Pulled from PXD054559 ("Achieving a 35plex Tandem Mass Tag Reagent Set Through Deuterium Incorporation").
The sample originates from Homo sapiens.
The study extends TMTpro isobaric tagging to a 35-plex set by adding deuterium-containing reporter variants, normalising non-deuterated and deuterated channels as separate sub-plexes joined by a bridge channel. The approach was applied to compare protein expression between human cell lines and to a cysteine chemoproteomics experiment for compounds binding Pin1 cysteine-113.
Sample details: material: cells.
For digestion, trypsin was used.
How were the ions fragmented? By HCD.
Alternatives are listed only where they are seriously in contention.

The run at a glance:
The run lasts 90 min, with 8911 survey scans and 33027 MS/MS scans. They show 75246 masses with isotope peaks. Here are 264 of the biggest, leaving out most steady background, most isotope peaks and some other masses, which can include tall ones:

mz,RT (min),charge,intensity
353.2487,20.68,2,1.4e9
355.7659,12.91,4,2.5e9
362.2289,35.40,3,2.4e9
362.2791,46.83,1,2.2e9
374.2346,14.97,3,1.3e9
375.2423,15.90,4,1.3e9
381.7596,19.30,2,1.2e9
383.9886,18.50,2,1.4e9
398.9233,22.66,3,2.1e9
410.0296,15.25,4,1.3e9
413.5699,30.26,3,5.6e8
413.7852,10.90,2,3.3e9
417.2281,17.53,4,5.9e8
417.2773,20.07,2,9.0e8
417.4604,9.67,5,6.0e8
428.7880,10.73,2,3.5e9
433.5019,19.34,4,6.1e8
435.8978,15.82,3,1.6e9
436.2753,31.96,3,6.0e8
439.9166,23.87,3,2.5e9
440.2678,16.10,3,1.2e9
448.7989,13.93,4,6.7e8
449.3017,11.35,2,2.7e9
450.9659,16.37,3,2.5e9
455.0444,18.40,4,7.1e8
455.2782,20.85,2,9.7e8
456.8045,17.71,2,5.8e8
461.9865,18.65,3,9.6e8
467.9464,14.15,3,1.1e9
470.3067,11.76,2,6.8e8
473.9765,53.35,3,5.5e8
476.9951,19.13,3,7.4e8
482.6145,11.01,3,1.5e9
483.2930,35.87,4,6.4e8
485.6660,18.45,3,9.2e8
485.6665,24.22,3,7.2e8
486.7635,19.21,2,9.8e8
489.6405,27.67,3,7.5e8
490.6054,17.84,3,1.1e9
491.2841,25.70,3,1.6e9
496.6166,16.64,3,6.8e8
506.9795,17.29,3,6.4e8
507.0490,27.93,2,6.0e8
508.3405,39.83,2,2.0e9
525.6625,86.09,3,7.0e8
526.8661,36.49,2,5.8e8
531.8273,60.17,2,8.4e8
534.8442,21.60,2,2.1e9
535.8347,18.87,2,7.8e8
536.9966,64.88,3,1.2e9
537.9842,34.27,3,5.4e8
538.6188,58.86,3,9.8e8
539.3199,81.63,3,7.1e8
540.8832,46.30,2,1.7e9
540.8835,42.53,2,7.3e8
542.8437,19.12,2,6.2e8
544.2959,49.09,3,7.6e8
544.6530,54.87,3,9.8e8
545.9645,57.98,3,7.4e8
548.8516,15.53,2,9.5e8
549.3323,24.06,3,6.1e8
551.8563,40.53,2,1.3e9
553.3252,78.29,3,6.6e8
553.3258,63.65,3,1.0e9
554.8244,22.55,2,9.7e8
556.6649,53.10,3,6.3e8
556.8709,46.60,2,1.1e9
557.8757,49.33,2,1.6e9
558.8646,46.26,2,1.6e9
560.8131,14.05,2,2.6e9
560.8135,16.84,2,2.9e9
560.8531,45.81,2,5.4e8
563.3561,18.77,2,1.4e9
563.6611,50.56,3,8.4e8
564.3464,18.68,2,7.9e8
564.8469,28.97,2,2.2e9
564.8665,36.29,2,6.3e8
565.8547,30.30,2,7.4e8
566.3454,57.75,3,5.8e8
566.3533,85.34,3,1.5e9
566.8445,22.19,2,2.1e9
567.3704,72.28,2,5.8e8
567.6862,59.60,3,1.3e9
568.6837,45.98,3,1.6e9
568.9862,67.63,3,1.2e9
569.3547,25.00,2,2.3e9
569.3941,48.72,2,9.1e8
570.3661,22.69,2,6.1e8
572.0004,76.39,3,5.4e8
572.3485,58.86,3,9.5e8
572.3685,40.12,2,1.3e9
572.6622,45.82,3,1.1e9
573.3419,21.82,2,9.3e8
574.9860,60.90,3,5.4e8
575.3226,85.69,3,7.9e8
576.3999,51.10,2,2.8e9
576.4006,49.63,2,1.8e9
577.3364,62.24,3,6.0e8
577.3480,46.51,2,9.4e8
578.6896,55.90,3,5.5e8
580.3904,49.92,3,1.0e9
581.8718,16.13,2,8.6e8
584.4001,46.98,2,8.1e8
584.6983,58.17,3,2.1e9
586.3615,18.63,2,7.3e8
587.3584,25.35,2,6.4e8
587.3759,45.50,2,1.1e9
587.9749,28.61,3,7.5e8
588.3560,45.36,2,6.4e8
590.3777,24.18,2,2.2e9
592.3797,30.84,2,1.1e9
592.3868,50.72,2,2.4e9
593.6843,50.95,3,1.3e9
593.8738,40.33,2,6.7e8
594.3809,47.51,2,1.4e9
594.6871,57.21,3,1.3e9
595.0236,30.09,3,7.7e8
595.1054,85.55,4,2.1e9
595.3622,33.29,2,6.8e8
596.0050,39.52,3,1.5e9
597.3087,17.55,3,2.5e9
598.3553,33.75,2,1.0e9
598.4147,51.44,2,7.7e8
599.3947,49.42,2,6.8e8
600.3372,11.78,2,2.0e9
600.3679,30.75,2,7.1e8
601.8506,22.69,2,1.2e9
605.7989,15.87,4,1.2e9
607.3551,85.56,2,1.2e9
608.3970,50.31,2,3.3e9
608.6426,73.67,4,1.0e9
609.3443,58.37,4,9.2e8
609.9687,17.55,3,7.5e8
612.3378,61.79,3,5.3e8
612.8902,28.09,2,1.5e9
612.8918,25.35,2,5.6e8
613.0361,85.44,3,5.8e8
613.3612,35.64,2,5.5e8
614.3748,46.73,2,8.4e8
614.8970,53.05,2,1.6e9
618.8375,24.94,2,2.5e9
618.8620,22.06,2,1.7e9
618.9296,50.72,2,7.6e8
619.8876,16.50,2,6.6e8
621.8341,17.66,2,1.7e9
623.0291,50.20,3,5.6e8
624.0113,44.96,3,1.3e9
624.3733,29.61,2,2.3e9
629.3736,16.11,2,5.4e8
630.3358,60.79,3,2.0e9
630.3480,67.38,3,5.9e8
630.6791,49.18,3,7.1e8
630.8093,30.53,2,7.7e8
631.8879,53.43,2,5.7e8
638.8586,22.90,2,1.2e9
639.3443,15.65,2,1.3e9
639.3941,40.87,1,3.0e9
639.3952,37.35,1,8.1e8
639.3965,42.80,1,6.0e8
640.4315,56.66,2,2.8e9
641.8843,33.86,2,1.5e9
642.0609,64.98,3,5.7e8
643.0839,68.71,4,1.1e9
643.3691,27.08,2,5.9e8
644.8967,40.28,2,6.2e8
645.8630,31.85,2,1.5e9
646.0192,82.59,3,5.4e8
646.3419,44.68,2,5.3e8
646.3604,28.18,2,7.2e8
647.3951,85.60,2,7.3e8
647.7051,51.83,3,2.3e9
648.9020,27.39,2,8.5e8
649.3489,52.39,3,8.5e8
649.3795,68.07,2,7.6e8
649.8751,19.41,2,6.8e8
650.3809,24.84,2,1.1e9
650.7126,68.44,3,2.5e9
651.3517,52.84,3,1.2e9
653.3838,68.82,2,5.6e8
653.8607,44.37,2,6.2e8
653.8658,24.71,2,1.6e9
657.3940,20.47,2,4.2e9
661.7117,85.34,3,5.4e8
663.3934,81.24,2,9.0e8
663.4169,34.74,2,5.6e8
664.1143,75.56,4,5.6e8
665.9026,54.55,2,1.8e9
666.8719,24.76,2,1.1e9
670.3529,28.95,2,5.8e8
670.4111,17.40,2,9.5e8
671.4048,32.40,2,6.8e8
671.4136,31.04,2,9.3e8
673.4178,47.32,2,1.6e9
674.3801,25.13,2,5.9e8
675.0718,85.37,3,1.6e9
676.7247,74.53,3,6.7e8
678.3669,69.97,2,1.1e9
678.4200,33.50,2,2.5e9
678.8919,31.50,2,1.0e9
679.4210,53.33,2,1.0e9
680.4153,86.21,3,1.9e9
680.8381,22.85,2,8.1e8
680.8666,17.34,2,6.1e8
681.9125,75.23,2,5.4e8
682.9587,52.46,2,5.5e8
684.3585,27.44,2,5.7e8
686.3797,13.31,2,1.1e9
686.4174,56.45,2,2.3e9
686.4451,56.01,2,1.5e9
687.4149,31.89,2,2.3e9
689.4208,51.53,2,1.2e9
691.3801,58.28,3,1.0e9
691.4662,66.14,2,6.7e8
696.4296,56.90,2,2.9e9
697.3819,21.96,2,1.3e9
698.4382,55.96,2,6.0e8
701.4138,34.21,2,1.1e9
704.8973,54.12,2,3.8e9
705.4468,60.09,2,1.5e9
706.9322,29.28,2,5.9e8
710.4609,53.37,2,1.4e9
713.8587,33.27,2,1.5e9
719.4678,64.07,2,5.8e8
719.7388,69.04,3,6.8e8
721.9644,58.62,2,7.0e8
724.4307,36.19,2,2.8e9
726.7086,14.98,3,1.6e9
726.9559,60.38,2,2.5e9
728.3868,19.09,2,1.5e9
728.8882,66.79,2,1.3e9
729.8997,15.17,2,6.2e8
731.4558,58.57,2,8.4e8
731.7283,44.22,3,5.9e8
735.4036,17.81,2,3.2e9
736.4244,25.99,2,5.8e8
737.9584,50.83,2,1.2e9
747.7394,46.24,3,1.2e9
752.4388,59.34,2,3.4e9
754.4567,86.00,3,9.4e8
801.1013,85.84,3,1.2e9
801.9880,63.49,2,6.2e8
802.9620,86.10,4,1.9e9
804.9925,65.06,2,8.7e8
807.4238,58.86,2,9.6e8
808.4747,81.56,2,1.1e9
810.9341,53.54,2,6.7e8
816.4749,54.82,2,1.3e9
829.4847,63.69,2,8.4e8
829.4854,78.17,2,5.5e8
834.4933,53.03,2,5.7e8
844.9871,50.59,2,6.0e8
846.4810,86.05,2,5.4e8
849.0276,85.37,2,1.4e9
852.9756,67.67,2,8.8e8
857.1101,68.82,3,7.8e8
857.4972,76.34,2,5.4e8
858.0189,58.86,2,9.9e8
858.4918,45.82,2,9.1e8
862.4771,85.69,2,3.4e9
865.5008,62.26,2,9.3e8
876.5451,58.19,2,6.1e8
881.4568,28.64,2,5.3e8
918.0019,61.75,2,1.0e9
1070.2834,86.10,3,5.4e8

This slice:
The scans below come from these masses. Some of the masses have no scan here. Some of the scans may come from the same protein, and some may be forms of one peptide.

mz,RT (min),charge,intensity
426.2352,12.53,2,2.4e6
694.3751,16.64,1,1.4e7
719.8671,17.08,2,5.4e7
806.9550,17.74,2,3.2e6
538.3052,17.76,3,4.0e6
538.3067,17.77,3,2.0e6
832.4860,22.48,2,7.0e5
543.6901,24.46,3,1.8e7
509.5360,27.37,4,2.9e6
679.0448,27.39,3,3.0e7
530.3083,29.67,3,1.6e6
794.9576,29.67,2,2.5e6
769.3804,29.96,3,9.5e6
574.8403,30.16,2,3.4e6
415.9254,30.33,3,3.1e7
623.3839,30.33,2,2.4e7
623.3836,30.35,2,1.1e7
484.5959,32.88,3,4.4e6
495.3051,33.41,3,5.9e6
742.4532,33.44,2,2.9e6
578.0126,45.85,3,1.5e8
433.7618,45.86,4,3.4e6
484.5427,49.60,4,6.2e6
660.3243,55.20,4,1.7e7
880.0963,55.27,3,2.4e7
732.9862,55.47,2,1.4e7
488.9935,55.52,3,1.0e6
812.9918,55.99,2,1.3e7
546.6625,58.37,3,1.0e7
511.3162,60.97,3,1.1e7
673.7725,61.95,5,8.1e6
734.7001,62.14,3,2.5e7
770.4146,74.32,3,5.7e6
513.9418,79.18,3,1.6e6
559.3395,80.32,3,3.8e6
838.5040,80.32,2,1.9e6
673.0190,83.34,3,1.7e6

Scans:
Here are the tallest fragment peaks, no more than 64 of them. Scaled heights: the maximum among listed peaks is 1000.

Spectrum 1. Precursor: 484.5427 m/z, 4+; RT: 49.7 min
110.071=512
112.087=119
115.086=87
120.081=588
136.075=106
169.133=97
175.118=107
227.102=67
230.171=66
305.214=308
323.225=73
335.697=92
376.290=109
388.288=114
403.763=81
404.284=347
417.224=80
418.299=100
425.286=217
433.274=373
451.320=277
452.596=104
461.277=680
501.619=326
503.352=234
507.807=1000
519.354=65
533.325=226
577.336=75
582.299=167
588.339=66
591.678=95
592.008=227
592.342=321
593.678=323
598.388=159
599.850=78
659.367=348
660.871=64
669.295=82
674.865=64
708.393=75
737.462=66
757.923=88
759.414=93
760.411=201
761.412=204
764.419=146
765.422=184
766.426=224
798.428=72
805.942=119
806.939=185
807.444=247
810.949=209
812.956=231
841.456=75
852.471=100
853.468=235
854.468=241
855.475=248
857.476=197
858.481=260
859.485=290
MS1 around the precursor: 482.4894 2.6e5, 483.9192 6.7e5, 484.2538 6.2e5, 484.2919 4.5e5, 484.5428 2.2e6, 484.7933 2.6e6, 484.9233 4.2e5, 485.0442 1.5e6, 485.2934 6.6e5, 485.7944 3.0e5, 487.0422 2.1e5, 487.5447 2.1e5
Leading candidate: (+304.21)-VVFRDPYRFK(+304.21)
Probability correct: 0.99
Lower-ranked matches: -
Labelled peaks:
ion	m/z
y1	451.320
y2	598.388
y5²⁺	507.807
b1	404.284
b2	503.352
b4²⁺	403.763
b5²⁺	461.277
y3-NH3	737.462
y8-NH3²⁺	708.393
y9-NH3²⁺	757.923
b8-NH3²⁺	660.871
a1	376.290
internal-PYR	417.224
Imm-R-NH3	112.087
Imm-F	120.081
Imm-Y	136.075
cleaved tag	305.214

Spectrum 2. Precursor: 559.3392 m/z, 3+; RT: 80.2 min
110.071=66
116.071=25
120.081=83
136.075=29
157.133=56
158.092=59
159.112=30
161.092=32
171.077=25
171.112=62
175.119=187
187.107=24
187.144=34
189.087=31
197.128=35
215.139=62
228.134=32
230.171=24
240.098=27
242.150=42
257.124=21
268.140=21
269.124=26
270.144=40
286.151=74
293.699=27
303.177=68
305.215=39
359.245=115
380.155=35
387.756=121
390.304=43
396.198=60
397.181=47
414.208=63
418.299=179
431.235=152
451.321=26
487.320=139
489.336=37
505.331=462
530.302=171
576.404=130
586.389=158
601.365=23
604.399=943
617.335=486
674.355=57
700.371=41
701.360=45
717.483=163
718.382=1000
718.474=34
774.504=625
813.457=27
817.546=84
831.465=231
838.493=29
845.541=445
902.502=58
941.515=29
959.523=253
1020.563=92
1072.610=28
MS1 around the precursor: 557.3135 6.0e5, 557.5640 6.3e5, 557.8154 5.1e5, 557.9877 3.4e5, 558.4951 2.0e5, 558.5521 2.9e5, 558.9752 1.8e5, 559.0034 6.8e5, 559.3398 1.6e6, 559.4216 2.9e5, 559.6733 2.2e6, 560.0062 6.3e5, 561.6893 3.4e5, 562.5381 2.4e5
Leading candidate: (+304.21)-LSVLGAITSVQQR
Probability correct: 0.99
Lower-ranked matches: -
Labelled peaks:
ion	m/z
y1	175.119
y2	303.177
y3	431.235
y4	530.302
y5	617.335
y6	718.382
y7	831.465
y8	902.502
y9	959.523
y10	1072.610
b1	418.299
b2	505.331
b3	604.399
b4	717.483
b5	774.504
b6	845.541
y1-NH3	158.092
y2-NH3	286.151
y3-NH3	414.208
y6-H2O	700.371
y6-NH3	701.360
y7-H2O	813.457
y9-H2O	941.515
b2-H2O	487.320
b3-H2O	586.389
a1	390.304
a3	576.404
a6	817.546
internal-SV-CO	159.112
internal-TS-CO	161.092
internal-TS-H2O	171.077
internal-LG	171.112
internal-SV	187.107
internal-IT-CO	187.144
internal-TS	189.087
internal-IT-H2O	197.128
internal-IT	215.139
internal-VQ	228.134
internal-LGA	242.150
internal-QQ	257.124
cleaved tag	305.215

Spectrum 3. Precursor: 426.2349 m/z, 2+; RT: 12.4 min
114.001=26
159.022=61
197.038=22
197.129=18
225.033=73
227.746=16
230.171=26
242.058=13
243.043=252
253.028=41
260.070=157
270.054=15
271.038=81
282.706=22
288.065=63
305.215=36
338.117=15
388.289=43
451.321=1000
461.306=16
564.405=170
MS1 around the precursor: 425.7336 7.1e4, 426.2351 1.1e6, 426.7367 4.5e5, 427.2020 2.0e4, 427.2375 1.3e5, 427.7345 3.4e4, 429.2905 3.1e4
Leading candidate: no confident match

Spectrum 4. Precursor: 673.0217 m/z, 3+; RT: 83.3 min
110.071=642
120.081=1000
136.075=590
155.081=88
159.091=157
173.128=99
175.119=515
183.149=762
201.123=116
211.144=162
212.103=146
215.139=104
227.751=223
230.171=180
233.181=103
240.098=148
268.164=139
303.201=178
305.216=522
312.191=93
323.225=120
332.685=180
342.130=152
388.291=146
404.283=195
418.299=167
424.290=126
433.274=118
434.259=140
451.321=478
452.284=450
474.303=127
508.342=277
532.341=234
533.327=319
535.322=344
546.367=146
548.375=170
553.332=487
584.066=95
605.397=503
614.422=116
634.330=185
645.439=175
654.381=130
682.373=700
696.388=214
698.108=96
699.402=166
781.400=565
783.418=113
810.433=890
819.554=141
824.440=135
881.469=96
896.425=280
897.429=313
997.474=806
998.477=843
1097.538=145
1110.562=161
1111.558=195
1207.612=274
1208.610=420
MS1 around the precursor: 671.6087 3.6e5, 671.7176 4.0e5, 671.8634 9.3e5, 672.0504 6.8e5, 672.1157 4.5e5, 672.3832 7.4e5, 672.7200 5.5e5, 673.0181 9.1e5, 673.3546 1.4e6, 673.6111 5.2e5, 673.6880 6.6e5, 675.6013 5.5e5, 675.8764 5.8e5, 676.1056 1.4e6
Leading candidate: (+304.21)-FTEQPITDFC(+57.02)SVIR
Probability correct: 0.90
Lower-ranked matches: -
Labelled peaks:
ion	m/z
y1	175.119
y4	474.303
y5	634.330
y6	781.400
y7	896.425
y8	997.474
y9	1110.562
y10	1207.612
b1	452.284
b2	553.332
b3	682.373
b4	810.433
b2-H2O	535.322
a1	424.290
a3	654.381
internal-PIT	312.191
Imm-F	120.081
cleaved tag	305.216
y7 M+1	897.429
y8 M+1	998.477
y9 M+1	1111.558

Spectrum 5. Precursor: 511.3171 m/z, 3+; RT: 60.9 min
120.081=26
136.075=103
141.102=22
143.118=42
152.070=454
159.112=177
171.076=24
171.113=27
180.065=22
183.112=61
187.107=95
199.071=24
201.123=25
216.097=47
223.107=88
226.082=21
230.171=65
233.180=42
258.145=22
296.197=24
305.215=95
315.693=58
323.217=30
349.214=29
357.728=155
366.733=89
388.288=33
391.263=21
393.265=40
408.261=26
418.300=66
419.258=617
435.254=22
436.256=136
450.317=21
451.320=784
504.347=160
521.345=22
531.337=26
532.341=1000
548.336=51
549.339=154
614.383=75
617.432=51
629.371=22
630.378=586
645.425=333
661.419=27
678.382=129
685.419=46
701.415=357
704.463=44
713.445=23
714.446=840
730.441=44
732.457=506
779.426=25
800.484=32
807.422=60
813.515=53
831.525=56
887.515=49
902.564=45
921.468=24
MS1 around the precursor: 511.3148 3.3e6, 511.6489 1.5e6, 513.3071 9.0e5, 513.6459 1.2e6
Leading candidate: no reliable match

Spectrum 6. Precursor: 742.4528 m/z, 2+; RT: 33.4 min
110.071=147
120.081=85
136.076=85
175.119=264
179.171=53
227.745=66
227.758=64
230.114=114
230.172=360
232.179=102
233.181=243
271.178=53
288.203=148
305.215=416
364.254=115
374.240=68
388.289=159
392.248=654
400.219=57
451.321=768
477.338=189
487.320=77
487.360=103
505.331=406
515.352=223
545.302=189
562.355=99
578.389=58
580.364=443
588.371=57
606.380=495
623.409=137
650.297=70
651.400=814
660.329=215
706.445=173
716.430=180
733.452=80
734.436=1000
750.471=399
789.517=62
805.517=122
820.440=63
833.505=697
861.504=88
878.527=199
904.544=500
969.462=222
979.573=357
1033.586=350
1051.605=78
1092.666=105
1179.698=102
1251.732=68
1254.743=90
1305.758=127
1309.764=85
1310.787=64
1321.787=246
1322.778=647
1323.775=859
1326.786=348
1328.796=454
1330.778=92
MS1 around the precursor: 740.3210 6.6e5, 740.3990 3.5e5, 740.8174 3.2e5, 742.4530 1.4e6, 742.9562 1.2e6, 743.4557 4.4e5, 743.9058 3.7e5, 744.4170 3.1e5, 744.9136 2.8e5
Leading candidate: (+304.21)-SITQVAEK(+304.21)
Probability correct: 0.99
Lower-ranked matches: -
Labelled peaks:
ion	m/z
y1	451.321
y2	580.364
y3	651.400
y4	750.471
y5	878.527
y6	979.573
y7	1092.666
b1	392.248
b2	505.331
b3	606.380
b4	734.436
b5	833.505
b6	904.544
b7	1033.586
y2-H2O	562.355
y5-NH3	861.504
b2-H2O	487.320
b3-H2O	588.371
b4-H2O	716.430
a1	364.254
a2	477.338
a3	578.389
a4	706.445
a5	805.517
prec-H2O²⁺	733.452
internal-TQ	230.114
internal-TQVA	400.219
cleaved tag	305.215

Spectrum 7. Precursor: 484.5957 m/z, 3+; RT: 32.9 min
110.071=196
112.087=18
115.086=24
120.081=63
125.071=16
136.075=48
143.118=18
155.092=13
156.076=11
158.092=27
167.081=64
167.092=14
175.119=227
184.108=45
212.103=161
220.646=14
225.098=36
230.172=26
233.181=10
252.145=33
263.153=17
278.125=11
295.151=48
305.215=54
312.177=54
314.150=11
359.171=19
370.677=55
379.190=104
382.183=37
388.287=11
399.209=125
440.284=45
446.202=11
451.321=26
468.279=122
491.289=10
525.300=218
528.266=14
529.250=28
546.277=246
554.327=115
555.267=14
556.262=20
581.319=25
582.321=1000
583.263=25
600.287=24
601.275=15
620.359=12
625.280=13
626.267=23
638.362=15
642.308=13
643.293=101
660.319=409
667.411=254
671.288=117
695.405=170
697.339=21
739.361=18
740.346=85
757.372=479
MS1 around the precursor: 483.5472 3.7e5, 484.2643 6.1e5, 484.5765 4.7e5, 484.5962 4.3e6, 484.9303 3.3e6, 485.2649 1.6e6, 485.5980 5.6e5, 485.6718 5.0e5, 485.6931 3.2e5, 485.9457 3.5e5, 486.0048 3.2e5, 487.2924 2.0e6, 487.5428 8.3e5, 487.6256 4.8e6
Leading candidate: (+304.21)-YGGIPNFSHR
Probability correct: 0.99
Lower-ranked matches: -
Labelled peaks:
ion	m/z
y1	175.119
y2	312.177
y3	399.209
y4	546.277
y5	660.319
y6	757.372
y6²⁺	379.190
b1	468.279
b2	525.300
b3	582.321
b4	695.405
y1-NH3	158.092
y2-NH3	295.151
y3-NH3	382.183
y4-H2O	528.266
y4-NH3	529.250
y5-H2O	642.308
y5-NH3	643.293
y6-H2O	739.361
y6-NH3	740.346
y6-NH3²⁺	370.677
a1	440.284
a3	554.327
a4	667.411
internal-PN-CO	184.108
internal-PN	212.103
internal-SH	225.098
internal-PNF	359.171
internal-PNFS	446.202
internal-PNFSH	583.263
Imm-H	110.071
Imm-R-NH3	112.087
Imm-F	120.081
Imm-Y	136.075
cleaved tag	305.215

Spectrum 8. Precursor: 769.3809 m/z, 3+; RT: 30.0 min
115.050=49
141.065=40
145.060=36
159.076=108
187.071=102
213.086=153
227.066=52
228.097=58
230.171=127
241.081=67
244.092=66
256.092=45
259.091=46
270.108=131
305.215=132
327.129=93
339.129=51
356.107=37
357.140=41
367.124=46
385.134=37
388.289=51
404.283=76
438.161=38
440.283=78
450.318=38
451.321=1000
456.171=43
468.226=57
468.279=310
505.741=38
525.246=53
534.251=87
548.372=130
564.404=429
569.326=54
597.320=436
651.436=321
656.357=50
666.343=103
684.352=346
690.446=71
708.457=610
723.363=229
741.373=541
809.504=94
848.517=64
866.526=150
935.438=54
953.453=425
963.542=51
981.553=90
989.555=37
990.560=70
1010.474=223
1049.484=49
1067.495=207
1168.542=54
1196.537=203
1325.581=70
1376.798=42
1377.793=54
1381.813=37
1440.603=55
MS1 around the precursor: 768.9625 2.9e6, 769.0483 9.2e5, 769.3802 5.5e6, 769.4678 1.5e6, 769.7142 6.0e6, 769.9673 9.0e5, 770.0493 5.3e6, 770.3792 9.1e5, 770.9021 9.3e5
Leading candidate: (+304.21)-YESGPDGGEEDGTGSLK(+304.21)
Probability correct: 0.99
Lower-ranked matches: -
Labelled peaks:
ion	m/z
y1	451.321
y2	564.404
y3	651.436
y4	708.457
y5	809.504
y6	866.526
y7	981.553
b1	468.279
b2	597.320
b3	684.352
b4	741.373
b6	953.453
b7	1010.474
b8	1067.495
b9	1196.537
b10	1325.581
b11	1440.603
y4-H2O	690.446
y6-H2O	848.517
y7-H2O	963.542
b3-H2O	666.343
b4-H2O	723.363
b6-H2O	935.438
b8-H2O	1049.484
a1	440.283
a2	569.326
a3	656.357
a9	1168.542
internal-GG	115.050
internal-GT-H2O	141.065
internal-SG	145.060
internal-GT	159.076
internal-GE	187.071
internal-PD	213.086
internal-EE-H2O	241.081
internal-GGE	244.092
internal-EE	259.091
internal-GPD	270.108
internal-GPDG	327.129
internal-SGPD	357.140
internal-PDGGE	456.171
cleaved tag	305.215

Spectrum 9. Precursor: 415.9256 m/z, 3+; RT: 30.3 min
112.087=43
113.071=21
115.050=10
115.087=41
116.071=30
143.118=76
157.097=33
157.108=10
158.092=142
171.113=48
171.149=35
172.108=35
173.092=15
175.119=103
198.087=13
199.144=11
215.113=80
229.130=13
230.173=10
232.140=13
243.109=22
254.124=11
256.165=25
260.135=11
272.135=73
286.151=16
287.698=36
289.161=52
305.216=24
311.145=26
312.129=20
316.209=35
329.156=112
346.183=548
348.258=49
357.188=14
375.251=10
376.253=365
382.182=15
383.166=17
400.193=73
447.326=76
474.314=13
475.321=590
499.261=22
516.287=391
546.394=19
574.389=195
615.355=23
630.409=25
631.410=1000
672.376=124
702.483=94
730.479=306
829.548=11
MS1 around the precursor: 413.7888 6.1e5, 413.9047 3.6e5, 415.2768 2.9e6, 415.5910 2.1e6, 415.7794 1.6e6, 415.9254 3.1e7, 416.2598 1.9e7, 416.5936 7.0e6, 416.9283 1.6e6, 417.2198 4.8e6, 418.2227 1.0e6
Leading candidate: (+304.21)-AVVGVVAGGGR
Probability correct: 0.99
Lower-ranked matches: -
Labelled peaks:
ion	m/z
y1	175.119
y2	232.140
y3	289.161
y4	346.183
y6	516.287
y7	615.355
y8	672.376
b1	376.253
b2	475.321
b3	574.389
b4	631.410
b5	730.479
b6	829.548
y1-H2O	157.108
y1-NH3	158.092
y2-NH3	215.113
y3-NH3	272.135
y4-NH3	329.156
y5-NH3	400.193
y6-NH3	499.261
a1	348.258
a2	447.326
a3	546.394
a5	702.483
internal-GG	115.050
internal-VA-CO	143.118
internal-VG	157.097
internal-VA	171.113
internal-VV-CO	171.149
internal-VV	199.144
internal-AGGG	243.109
internal-VVG	256.165
Imm-R-NH3	112.087
cleaved tag	305.216

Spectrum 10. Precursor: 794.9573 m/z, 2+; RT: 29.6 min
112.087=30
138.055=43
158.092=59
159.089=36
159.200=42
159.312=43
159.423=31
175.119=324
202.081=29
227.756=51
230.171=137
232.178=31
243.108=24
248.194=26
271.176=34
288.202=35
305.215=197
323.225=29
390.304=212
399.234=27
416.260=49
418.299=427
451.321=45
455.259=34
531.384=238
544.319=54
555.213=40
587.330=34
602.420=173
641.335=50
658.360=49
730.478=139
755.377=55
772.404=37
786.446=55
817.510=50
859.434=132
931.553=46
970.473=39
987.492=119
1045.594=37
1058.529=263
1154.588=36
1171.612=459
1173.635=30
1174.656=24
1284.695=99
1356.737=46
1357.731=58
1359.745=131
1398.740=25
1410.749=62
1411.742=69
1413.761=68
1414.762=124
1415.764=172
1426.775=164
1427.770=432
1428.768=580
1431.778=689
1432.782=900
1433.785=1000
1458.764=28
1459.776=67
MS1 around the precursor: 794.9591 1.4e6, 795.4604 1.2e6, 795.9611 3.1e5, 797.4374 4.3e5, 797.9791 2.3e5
Leading candidate: (+304.21)-ILAQSNNQQLR
Probability correct: 0.99
Lower-ranked matches: -
Labelled peaks:
ion	m/z
y1	175.119
y2	288.202
y3	416.260
y4	544.319
y5	658.360
y6	772.404
y7	859.434
y8	987.492
y9	1058.529
y10	1171.612
b1	418.299
b2	531.384
b3	602.420
b4	730.478
b5	817.510
b6	931.553
b7	1045.594
b8	1173.635
y1-NH3	158.092
y2-NH3	271.176
y3-NH3	399.234
y5-NH3	641.335
y6-NH3	755.377
y8-NH3	970.473
y10-NH3	1154.588
b9-NH3	1284.695
a1	390.304
prec-NH3²⁺	786.446
Imm-R-NH3	112.087
cleaved tag	305.215

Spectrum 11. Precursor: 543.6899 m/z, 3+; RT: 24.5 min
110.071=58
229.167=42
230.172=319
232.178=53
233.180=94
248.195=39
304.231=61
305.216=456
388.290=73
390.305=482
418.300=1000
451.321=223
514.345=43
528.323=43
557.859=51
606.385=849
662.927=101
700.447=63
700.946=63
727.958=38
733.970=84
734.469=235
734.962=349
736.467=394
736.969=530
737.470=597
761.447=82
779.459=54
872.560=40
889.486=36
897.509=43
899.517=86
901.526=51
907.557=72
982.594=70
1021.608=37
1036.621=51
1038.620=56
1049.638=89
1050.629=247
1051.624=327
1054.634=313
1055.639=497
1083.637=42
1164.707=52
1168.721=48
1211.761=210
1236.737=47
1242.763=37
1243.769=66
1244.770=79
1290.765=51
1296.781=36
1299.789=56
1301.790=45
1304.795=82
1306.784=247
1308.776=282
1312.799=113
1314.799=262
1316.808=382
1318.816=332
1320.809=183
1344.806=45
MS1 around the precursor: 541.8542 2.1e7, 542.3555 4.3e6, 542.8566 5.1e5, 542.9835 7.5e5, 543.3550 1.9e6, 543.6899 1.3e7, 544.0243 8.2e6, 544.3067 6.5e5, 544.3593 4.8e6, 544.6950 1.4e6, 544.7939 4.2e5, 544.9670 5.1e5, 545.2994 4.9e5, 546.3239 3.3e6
Leading candidate: (+304.21)-LPSGSK(+304.21)K(+304.21)
Probability correct: 0.95
Lower-ranked matches: -
Labelled peaks:
ion	m/z
y1	451.321
y4²⁺	514.345
y5²⁺	557.859
y6	1211.761
y6²⁺	606.385
b1	418.300
a1	390.305
internal-PSGSK(+304.21)	761.447
cleaved tag	305.216

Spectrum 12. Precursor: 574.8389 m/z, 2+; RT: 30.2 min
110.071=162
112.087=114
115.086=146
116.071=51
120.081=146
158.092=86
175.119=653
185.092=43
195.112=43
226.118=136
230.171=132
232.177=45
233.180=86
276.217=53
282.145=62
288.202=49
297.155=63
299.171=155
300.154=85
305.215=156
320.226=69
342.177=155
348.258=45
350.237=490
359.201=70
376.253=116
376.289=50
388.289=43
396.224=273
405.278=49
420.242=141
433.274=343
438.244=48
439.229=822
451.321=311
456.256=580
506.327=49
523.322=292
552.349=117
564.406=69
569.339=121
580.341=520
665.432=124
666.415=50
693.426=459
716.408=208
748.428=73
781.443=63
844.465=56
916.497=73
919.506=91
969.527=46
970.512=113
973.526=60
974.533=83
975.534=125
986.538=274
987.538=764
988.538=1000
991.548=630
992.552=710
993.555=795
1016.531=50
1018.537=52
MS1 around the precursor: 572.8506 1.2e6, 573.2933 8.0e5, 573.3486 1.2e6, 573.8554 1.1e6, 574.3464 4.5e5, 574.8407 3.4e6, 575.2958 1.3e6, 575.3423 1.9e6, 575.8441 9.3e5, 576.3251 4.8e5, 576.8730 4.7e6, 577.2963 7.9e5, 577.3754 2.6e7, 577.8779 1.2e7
Leading candidate: (+304.21)-QFLPPSR
Probability correct: 0.98
Lower-ranked matches: -
Labelled peaks:
ion	m/z
y1	175.119
y3	359.201
y4	456.256
y5	569.339
y6	716.408
b1	433.274
b2	580.341
b3	693.426
y1-NH3	158.092
y3-NH3	342.177
y4-H2O	438.244
y4-NH3	439.229
a1	405.278
a2	552.349
a3	665.432
internal-PPS	282.145
Imm-R-NH3	112.087
Imm-F	120.081
cleaved tag	305.215

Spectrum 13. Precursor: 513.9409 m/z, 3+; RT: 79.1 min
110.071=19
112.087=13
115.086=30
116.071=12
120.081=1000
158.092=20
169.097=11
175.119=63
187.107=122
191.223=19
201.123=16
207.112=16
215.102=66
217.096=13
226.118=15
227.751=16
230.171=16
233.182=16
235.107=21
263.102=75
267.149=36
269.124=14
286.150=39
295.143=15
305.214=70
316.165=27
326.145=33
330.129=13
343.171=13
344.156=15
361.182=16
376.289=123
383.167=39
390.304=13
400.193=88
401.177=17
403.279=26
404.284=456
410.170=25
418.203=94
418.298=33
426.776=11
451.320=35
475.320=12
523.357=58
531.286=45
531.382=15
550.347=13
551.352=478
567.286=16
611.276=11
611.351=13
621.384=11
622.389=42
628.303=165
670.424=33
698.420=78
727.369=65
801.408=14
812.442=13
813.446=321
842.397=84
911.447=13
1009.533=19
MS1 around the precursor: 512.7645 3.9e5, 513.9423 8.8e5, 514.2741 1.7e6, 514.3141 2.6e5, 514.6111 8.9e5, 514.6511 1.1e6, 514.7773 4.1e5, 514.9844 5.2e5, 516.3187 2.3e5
Leading candidate: (+304.21)-VFFDVD(-18.01)IGGER
Probability correct: 0.90
Lower-ranked matches: -
Labelled peaks:
ion	m/z
y1	175.119
y3	361.182
y4	418.203
y5	531.286
y6	628.303
y7	727.369
y8	842.397
b1	404.284
b2	551.352
b3	698.420
b4	813.446
b6	1009.533
y1-NH3	158.092
y2-H2O	286.150
y3-H2O	343.171
y3-NH3	344.156
y4-H2O	400.193
y4-NH3	401.177
y6-NH3	611.276
a1	376.289
a2	523.357
a3	670.424
internal-DV-CO	187.107
internal-DV	215.102
internal-FD-CO	235.107
internal-FD	263.102
internal-FF-CO	267.149
internal-FF	295.143
internal-FFD	410.170
Imm-R-NH3	112.087
Imm-F	120.081
cleaved tag	305.214

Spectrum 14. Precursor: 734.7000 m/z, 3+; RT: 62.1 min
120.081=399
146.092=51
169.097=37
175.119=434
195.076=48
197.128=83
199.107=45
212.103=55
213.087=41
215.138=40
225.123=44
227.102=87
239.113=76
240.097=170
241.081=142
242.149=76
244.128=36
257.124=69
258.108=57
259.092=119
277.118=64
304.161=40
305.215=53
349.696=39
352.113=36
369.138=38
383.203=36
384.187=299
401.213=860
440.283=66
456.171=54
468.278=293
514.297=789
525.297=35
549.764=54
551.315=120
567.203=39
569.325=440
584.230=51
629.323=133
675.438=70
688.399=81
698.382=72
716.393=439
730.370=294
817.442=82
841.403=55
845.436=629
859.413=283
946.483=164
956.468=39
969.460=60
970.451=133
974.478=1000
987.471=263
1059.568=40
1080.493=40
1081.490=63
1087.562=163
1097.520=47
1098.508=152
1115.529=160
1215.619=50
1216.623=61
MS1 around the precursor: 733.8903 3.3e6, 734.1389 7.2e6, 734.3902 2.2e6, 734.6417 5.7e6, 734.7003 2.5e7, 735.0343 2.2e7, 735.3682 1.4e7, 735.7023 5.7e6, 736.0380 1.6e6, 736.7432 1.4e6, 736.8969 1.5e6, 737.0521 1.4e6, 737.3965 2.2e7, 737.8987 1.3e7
Leading candidate: (+304.21)-YTFEEIQQETDIPER
Probability correct: 0.99
Lower-ranked matches: -
Labelled peaks:
ion	m/z
y1	175.119
y2	304.161
y3	401.213
y4	514.297
y5	629.323
y6	730.370
y7	859.413
y8	987.471
y9	1115.529
b1	468.278
b2	569.325
b3	716.393
b4	845.436
b5	974.478
b6	1087.562
b7	1215.619
y3-H2O	383.203
y3-NH3	384.187
y7-H2O	841.403
y8-H2O	969.460
y8-NH3	970.451
y9-H2O	1097.520
y9-NH3	1098.508
b2-H2O	551.315
b3-H2O	698.382
b5-H2O	956.468
a1	440.283
a3	688.399
a4	817.442
a5	946.483
a6	1059.568
internal-PE-CO	199.107
internal-PE	227.102
internal-QE-H2O	240.097
internal-EE-H2O	241.081
internal-IQ	242.149
internal-QQ	257.124
internal-QE	258.108
internal-EE	259.092
internal-FE	277.118
Imm-F	120.081
cleaved tag	305.215
b7 M+1	1216.623

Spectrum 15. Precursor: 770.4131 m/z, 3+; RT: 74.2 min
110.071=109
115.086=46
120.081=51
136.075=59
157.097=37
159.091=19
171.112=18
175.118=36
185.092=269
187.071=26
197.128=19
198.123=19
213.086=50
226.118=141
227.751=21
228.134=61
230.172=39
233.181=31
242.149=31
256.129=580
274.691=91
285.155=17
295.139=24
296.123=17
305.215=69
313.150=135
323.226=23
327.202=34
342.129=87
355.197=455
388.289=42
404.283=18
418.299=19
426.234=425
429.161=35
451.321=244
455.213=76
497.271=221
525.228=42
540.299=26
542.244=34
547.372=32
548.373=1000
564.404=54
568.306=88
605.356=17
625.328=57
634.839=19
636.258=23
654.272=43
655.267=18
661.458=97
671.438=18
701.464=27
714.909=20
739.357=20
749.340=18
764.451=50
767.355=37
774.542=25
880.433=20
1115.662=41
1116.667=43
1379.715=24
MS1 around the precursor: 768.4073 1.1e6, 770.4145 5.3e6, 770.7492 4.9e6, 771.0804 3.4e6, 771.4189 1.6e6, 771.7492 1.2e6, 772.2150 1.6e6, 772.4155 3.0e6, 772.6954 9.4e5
Leading candidate: (+42.01)-AAAVAAAGAGEPQSPDELLPK(+304.21)
Probability correct: 0.99
Lower-ranked matches: -
Labelled peaks:
ion	m/z
y1	451.321
y2	548.373
y2²⁺	274.691
y3	661.458
y4	774.542
y7	1115.662
b2	185.092
b3	256.129
b4	355.197
b5	426.234
b6	497.271
b7	568.306
b8	625.328
a2	157.097
a3	228.134
a4	327.202
internal-AV	171.112
internal-GE	187.071
internal-PQ-CO	198.123
internal-PD	213.086
internal-PQ	226.118
internal-AAV	242.149
internal-PQS-H2O	295.139
internal-PQS	313.150
internal-PDE	342.129
internal-SPDE	429.161
internal-PDEL	455.213
internal-PQSPD	525.228
internal-PQSPDE	654.272
cleaved tag	305.215
y7 M+1	1116.667

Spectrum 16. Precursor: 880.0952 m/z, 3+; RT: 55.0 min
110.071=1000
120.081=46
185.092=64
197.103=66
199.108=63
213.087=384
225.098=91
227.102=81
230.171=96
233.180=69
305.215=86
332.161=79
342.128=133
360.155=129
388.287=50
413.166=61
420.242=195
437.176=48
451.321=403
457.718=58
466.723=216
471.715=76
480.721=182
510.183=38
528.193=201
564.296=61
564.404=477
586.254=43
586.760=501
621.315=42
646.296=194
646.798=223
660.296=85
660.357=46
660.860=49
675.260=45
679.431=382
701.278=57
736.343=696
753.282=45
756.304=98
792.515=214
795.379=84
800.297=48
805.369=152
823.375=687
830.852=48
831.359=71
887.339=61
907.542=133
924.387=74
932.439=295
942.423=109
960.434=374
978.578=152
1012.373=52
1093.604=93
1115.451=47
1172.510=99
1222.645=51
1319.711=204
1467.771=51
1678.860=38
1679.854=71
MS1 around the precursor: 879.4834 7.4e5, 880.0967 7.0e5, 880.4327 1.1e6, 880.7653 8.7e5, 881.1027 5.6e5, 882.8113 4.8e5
Leading candidate: (+304.21)-DGSGDSHPDFPEDADIDLK(+304.21)
Probability correct: 0.99
Lower-ranked matches: -
Labelled peaks:
ion	m/z
y1	451.321
y2	564.404
y3	679.431
y4	792.515
y5	907.542
y6	978.578
y7	1093.604
y8	1222.645
y9	1319.711
y9²⁺	660.357
y12	1678.860
b1	420.242
b3	564.296
b4	621.315
b5	736.343
b6	823.375
b7	960.434
b7²⁺	480.721
b9	1172.510
b9²⁺	586.760
b10²⁺	660.296
b13²⁺	830.852
b6-H2O	805.369
b7-H2O	942.423
b7-H2O²⁺	471.715
a6	795.379
a7	932.439
internal-PD-CO	185.092
internal-SH-CO	197.103
internal-PE-CO	199.108
internal-PD	213.087
internal-SH	225.098
internal-PE	227.102
internal-PED	342.128
internal-PDF	360.155
internal-PEDA	413.166
internal-DSHP	437.176
internal-PEDAD	528.193
internal-PDFPE	586.254
internal-PDFPED	701.278
Imm-H	110.071
Imm-F	120.081
cleaved tag	305.215
y9²⁺ M+1	660.860
b13²⁺ M+1	831.359
y12 M+1	1679.854

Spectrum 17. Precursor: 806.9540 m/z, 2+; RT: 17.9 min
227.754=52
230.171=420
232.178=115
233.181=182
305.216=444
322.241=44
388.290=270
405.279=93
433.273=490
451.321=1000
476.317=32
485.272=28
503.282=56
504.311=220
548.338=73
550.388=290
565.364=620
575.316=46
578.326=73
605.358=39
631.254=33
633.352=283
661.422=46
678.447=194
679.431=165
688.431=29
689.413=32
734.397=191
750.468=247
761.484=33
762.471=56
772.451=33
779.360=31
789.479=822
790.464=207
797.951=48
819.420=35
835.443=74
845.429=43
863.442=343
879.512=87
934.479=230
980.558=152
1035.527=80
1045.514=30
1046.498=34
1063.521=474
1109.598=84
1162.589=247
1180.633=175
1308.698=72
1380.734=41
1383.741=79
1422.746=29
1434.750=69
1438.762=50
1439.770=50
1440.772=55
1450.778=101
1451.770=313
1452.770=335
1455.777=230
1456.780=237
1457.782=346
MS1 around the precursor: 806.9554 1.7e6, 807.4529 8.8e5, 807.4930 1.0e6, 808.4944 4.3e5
Leading candidate: (+304.21)-QAETEAEVK(+304.21)
Probability correct: 0.99
Lower-ranked matches: -
Labelled peaks:
ion	m/z
y1	451.321
y2	550.388
y3	679.431
y4	750.468
y5	879.512
y6	980.558
y7	1109.598
y8	1180.633
b1	433.273
b2	504.311
b3	633.352
b4	734.397
b5	863.442
b6	934.479
b7	1063.521
b8	1162.589
y3-H2O	661.422
b5-H2O	845.429
b7-H2O	1045.514
b7-NH3	1046.498
a1	405.279
a2	476.317
a3	605.358
a5	835.443
a7	1035.527
prec-H2O²⁺	797.951
cleaved tag	305.216

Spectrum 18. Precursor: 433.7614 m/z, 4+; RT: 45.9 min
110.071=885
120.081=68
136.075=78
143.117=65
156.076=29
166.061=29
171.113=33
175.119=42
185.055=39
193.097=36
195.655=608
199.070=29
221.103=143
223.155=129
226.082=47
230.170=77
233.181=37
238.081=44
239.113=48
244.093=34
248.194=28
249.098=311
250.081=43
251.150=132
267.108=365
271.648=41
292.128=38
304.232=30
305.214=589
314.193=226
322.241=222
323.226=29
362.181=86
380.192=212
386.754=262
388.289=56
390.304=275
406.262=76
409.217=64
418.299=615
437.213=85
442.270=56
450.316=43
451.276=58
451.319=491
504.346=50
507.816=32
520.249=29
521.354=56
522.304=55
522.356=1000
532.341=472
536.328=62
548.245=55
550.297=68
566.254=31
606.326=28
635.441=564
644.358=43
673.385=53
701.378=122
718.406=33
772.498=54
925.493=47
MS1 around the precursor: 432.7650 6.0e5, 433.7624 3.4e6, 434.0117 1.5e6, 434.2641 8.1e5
Leading candidate: (+304.21)-INEGLEHLAK(+304.21)
Probability correct: 0.99
Lower-ranked matches: -
Labelled peaks:
ion	m/z
y1	451.319
y2	522.356
y3	635.441
y4	772.498
y4²⁺	386.754
y5²⁺	451.276
y6²⁺	507.816
y7²⁺	536.328
b1	418.299
b2	532.341
b4	718.406
y5-H2O²⁺	442.270
b3-NH3	644.358
b4-NH3	701.378
a1	390.304
a2	504.346
internal-GL-CO	143.117
internal-GL	171.113
internal-HL-CO	223.155
internal-NE-H2O	226.082
internal-EH-CO	239.113
internal-NE	244.093
internal-EH-H2O	249.098
internal-HL	251.150
internal-EH	267.108
internal-LEH-H2O	362.181
internal-LEH	380.192
internal-GLEH	437.213
Imm-H	110.071
cleaved tag	305.214

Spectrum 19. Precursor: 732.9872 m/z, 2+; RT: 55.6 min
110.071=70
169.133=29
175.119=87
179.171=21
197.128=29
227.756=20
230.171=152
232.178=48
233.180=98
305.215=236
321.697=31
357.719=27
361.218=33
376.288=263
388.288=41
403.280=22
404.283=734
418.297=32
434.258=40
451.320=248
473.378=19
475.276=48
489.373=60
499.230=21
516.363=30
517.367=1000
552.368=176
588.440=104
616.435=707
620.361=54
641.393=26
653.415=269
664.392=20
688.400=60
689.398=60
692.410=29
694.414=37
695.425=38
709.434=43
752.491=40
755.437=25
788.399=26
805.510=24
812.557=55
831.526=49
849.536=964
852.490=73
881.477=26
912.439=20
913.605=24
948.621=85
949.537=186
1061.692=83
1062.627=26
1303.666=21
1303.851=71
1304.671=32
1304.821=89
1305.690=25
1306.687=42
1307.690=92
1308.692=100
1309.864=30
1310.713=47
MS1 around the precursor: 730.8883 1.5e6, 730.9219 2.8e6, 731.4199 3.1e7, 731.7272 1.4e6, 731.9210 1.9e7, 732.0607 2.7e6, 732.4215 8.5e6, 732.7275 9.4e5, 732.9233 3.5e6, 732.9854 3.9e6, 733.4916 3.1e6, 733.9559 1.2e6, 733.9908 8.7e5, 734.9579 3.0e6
Leading candidate: (+304.21)-VLVPVTTK(+304.21)
Probability correct: 0.99
Lower-ranked matches: -
Labelled peaks:
ion	m/z
y1	451.320
y2	552.368
y3	653.415
y4	752.491
y5	849.536
y7	1061.692
b1	404.283
b2	517.367
b3	616.435
b5	812.557
b6	913.605
y5-H2O	831.526
a1	376.288
a2	489.373
a3	588.440
internal-VP-CO	169.133
internal-VP	197.128
cleaved tag	305.215

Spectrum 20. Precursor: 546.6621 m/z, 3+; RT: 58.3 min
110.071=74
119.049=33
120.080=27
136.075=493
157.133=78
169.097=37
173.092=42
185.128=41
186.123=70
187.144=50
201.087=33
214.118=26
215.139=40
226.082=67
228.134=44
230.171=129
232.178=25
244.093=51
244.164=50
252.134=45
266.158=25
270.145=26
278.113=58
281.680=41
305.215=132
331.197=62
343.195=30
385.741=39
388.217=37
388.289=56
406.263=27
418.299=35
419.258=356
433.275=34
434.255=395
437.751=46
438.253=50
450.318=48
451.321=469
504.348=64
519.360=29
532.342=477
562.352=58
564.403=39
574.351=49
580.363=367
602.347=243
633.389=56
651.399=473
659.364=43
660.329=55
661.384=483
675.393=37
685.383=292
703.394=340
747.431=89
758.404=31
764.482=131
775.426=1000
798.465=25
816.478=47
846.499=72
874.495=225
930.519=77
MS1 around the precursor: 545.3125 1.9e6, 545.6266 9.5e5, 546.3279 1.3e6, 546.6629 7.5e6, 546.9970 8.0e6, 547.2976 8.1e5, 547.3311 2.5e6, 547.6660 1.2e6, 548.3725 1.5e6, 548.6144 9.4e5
Leading candidate: (+304.21)-NLENVLAEK(+304.21)
Probability correct: 0.99
Lower-ranked matches: -
Labelled peaks:
ion	m/z
y1	451.321
y2	580.363
y3	651.399
y4	764.482
b1	419.258
b2	532.342
b3	661.384
b4	775.426
b5	874.495
y2-H2O	562.352
y2-H2O²⁺	281.680
b4-NH3	758.404
a2	504.348
a3	633.389
a4	747.431
a5	846.499
internal-LA-CO	157.133
internal-AE-CO	173.092
internal-LA	185.128
internal-NV-CO	186.123
internal-AE	201.087
internal-NV	214.118
internal-EN-H2O	226.082
internal-EN	244.093
cleaved tag	305.215

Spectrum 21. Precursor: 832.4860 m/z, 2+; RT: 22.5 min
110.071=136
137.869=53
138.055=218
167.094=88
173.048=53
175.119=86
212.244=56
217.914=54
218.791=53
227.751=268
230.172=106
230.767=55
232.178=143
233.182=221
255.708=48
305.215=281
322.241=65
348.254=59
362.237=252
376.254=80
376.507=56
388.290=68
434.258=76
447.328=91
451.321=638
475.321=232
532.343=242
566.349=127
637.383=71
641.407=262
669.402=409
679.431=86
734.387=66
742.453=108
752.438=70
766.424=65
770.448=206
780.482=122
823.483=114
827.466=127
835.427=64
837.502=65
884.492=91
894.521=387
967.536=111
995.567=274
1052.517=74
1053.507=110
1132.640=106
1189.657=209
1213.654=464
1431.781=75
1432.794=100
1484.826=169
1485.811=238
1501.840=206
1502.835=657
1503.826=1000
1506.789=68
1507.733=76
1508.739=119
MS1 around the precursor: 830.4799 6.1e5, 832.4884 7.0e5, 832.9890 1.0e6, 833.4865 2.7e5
Leading candidate: (+304.21)-GLGHTGGTLDK(+304.21)
Probability correct: 0.99
Lower-ranked matches: -
Labelled peaks:
ion	m/z
y1	451.321
y2	566.349
y3	679.431
y4	780.482
y5	837.502
y6	894.521
y7	995.567
y8	1132.640
y9	1189.657
b1	362.237
b2	475.321
b3	532.343
b4	669.402
b5	770.448
b6	827.466
b7	884.492
b10	1213.654
b5-H2O	752.438
b8-H2O	967.536
a2	447.328
a4	641.407
a5	742.453
prec-H2O²⁺	823.483
Imm-H	110.071
cleaved tag	305.215

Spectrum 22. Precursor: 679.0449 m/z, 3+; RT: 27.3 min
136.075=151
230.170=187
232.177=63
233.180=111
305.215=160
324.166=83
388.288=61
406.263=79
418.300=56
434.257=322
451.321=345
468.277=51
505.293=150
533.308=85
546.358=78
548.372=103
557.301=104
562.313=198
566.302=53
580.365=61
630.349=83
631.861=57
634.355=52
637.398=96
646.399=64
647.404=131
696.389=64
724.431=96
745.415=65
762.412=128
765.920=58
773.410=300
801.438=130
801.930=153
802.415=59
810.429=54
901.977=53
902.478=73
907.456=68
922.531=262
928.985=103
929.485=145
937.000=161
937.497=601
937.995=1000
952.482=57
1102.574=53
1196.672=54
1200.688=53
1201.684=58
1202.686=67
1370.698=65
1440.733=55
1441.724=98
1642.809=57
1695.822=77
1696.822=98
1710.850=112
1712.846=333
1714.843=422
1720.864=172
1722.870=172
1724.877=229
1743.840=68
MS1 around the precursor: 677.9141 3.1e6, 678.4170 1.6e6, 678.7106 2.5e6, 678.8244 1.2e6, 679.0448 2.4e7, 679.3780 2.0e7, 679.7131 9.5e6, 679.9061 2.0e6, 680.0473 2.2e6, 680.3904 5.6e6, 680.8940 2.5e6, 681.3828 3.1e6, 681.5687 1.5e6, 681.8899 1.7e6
Leading candidate: (+304.21)-EAGPNPSRPTSWK(+304.21)
Probability correct: 0.99
Lower-ranked matches: -
Labelled peaks:
ion	m/z
y1	451.321
y2	637.398
y3	724.431
y5	922.531
y8²⁺	631.861
y11²⁺	765.920
y12²⁺	801.438
b1	434.257
b2	505.293
b3	562.313
b5	773.410
b8²⁺	557.301
a1	406.263
a5	745.415
cleaved tag	305.215

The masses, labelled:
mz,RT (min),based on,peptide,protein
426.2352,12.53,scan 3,unknown,-
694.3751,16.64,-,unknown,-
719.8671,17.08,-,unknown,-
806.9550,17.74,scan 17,(+304.21)-QAETEAEVK(+304.21),TGS1
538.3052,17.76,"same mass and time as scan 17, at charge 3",(+304.21)-QAETEAEVK(+304.21),TGS1
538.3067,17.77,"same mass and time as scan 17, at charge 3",(+304.21)-QAETEAEVK(+304.21),TGS1
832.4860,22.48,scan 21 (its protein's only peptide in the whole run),(+304.21)-GLGHTGGTLDK(+304.21),TYMP (rests on one peptide)
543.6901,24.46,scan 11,(+304.21)-LPSGSK(+304.21)K(+304.21),RPL8
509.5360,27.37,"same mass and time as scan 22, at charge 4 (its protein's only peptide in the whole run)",(+304.21)-EAGPNPSRPTSWK(+304.21),SLTM (rests on one peptide)
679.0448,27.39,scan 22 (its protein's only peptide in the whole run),(+304.21)-EAGPNPSRPTSWK(+304.21),SLTM (rests on one peptide)
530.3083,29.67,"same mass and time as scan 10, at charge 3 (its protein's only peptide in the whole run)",(+304.21)-ILAQSNNQQLR,NCOA6 (rests on one peptide)
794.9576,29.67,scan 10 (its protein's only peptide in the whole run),(+304.21)-ILAQSNNQQLR,NCOA6 (rests on one peptide)
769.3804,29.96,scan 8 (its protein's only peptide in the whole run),(+304.21)-YESGPDGGEEDGTGSLK(+304.21),KLC1 (rests on one peptide)
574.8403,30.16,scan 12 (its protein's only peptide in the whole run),(+304.21)-QFLPPSR,SPIRE1 (rests on one peptide)
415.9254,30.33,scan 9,(+304.21)-AVVGVVAGGGR,RPL8
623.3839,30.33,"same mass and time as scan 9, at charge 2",(+304.21)-AVVGVVAGGGR,RPL8
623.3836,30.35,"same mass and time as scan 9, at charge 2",(+304.21)-AVVGVVAGGGR,RPL8
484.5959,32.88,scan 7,(+304.21)-YGGIPNFSHR,TGS1
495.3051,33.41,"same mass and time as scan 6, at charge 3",(+304.21)-SITQVAEK(+304.21),ZNF451
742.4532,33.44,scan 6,(+304.21)-SITQVAEK(+304.21),ZNF451
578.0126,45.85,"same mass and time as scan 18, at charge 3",(+304.21)-INEGLEHLAK(+304.21),NAPG
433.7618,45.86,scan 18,(+304.21)-INEGLEHLAK(+304.21),NAPG
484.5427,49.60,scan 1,(+304.21)-VVFRDPYRFK(+304.21),RPL8
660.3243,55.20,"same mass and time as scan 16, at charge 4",(+304.21)-DGSGDSHPDFPEDADIDLK(+304.21),PPID
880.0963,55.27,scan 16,(+304.21)-DGSGDSHPDFPEDADIDLK(+304.21),PPID
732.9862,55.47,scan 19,(+304.21)-VLVPVTTK(+304.21),RIC8B
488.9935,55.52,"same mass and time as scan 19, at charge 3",(+304.21)-VLVPVTTK(+304.21),RIC8B
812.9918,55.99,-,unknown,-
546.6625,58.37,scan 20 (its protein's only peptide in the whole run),(+304.21)-NLENVLAEK(+304.21),NIN (rests on one peptide)
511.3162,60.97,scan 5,unknown,-
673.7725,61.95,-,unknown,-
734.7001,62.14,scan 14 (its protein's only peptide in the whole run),(+304.21)-YTFEEIQQETDIPER,CUL3 (rests on one peptide)
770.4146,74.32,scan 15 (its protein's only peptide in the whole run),(+42.01)-AAAVAAAGAGEPQSPDELLPK(+304.21),TOMM22 (rests on one peptide)
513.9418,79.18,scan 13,(+304.21)-VFFDVD(-18.01)IGGER,PPID
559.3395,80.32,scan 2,(+304.21)-LSVLGAITSVQQR,ETF1
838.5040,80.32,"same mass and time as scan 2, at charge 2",(+304.21)-LSVLGAITSVQQR,ETF1
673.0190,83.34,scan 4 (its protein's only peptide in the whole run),(+304.21)-FTEQPITDFC(+57.02)SVIR,ZNF277 (rests on one peptide)

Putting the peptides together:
- Scans 1, 9 and 11: 3 peptides of Large ribosomal subunit protein uL2 (RPL8, P62917). These scans cover residues 61-70, 150-156 and 164-174 of its 257 residues.
- Scans 7 and 17: 2 peptides of Trimethylguanosine synthase (TGS1, Q96RS0). These scans cover residues 457-466 and 612-620 of its 853 residues.
- Scans 13 and 16: 2 peptides of Peptidyl-prolyl cis-trans isomerase D (PPID, Q08752). These scans cover residues 18-28 and 196-214 of its 370 residues.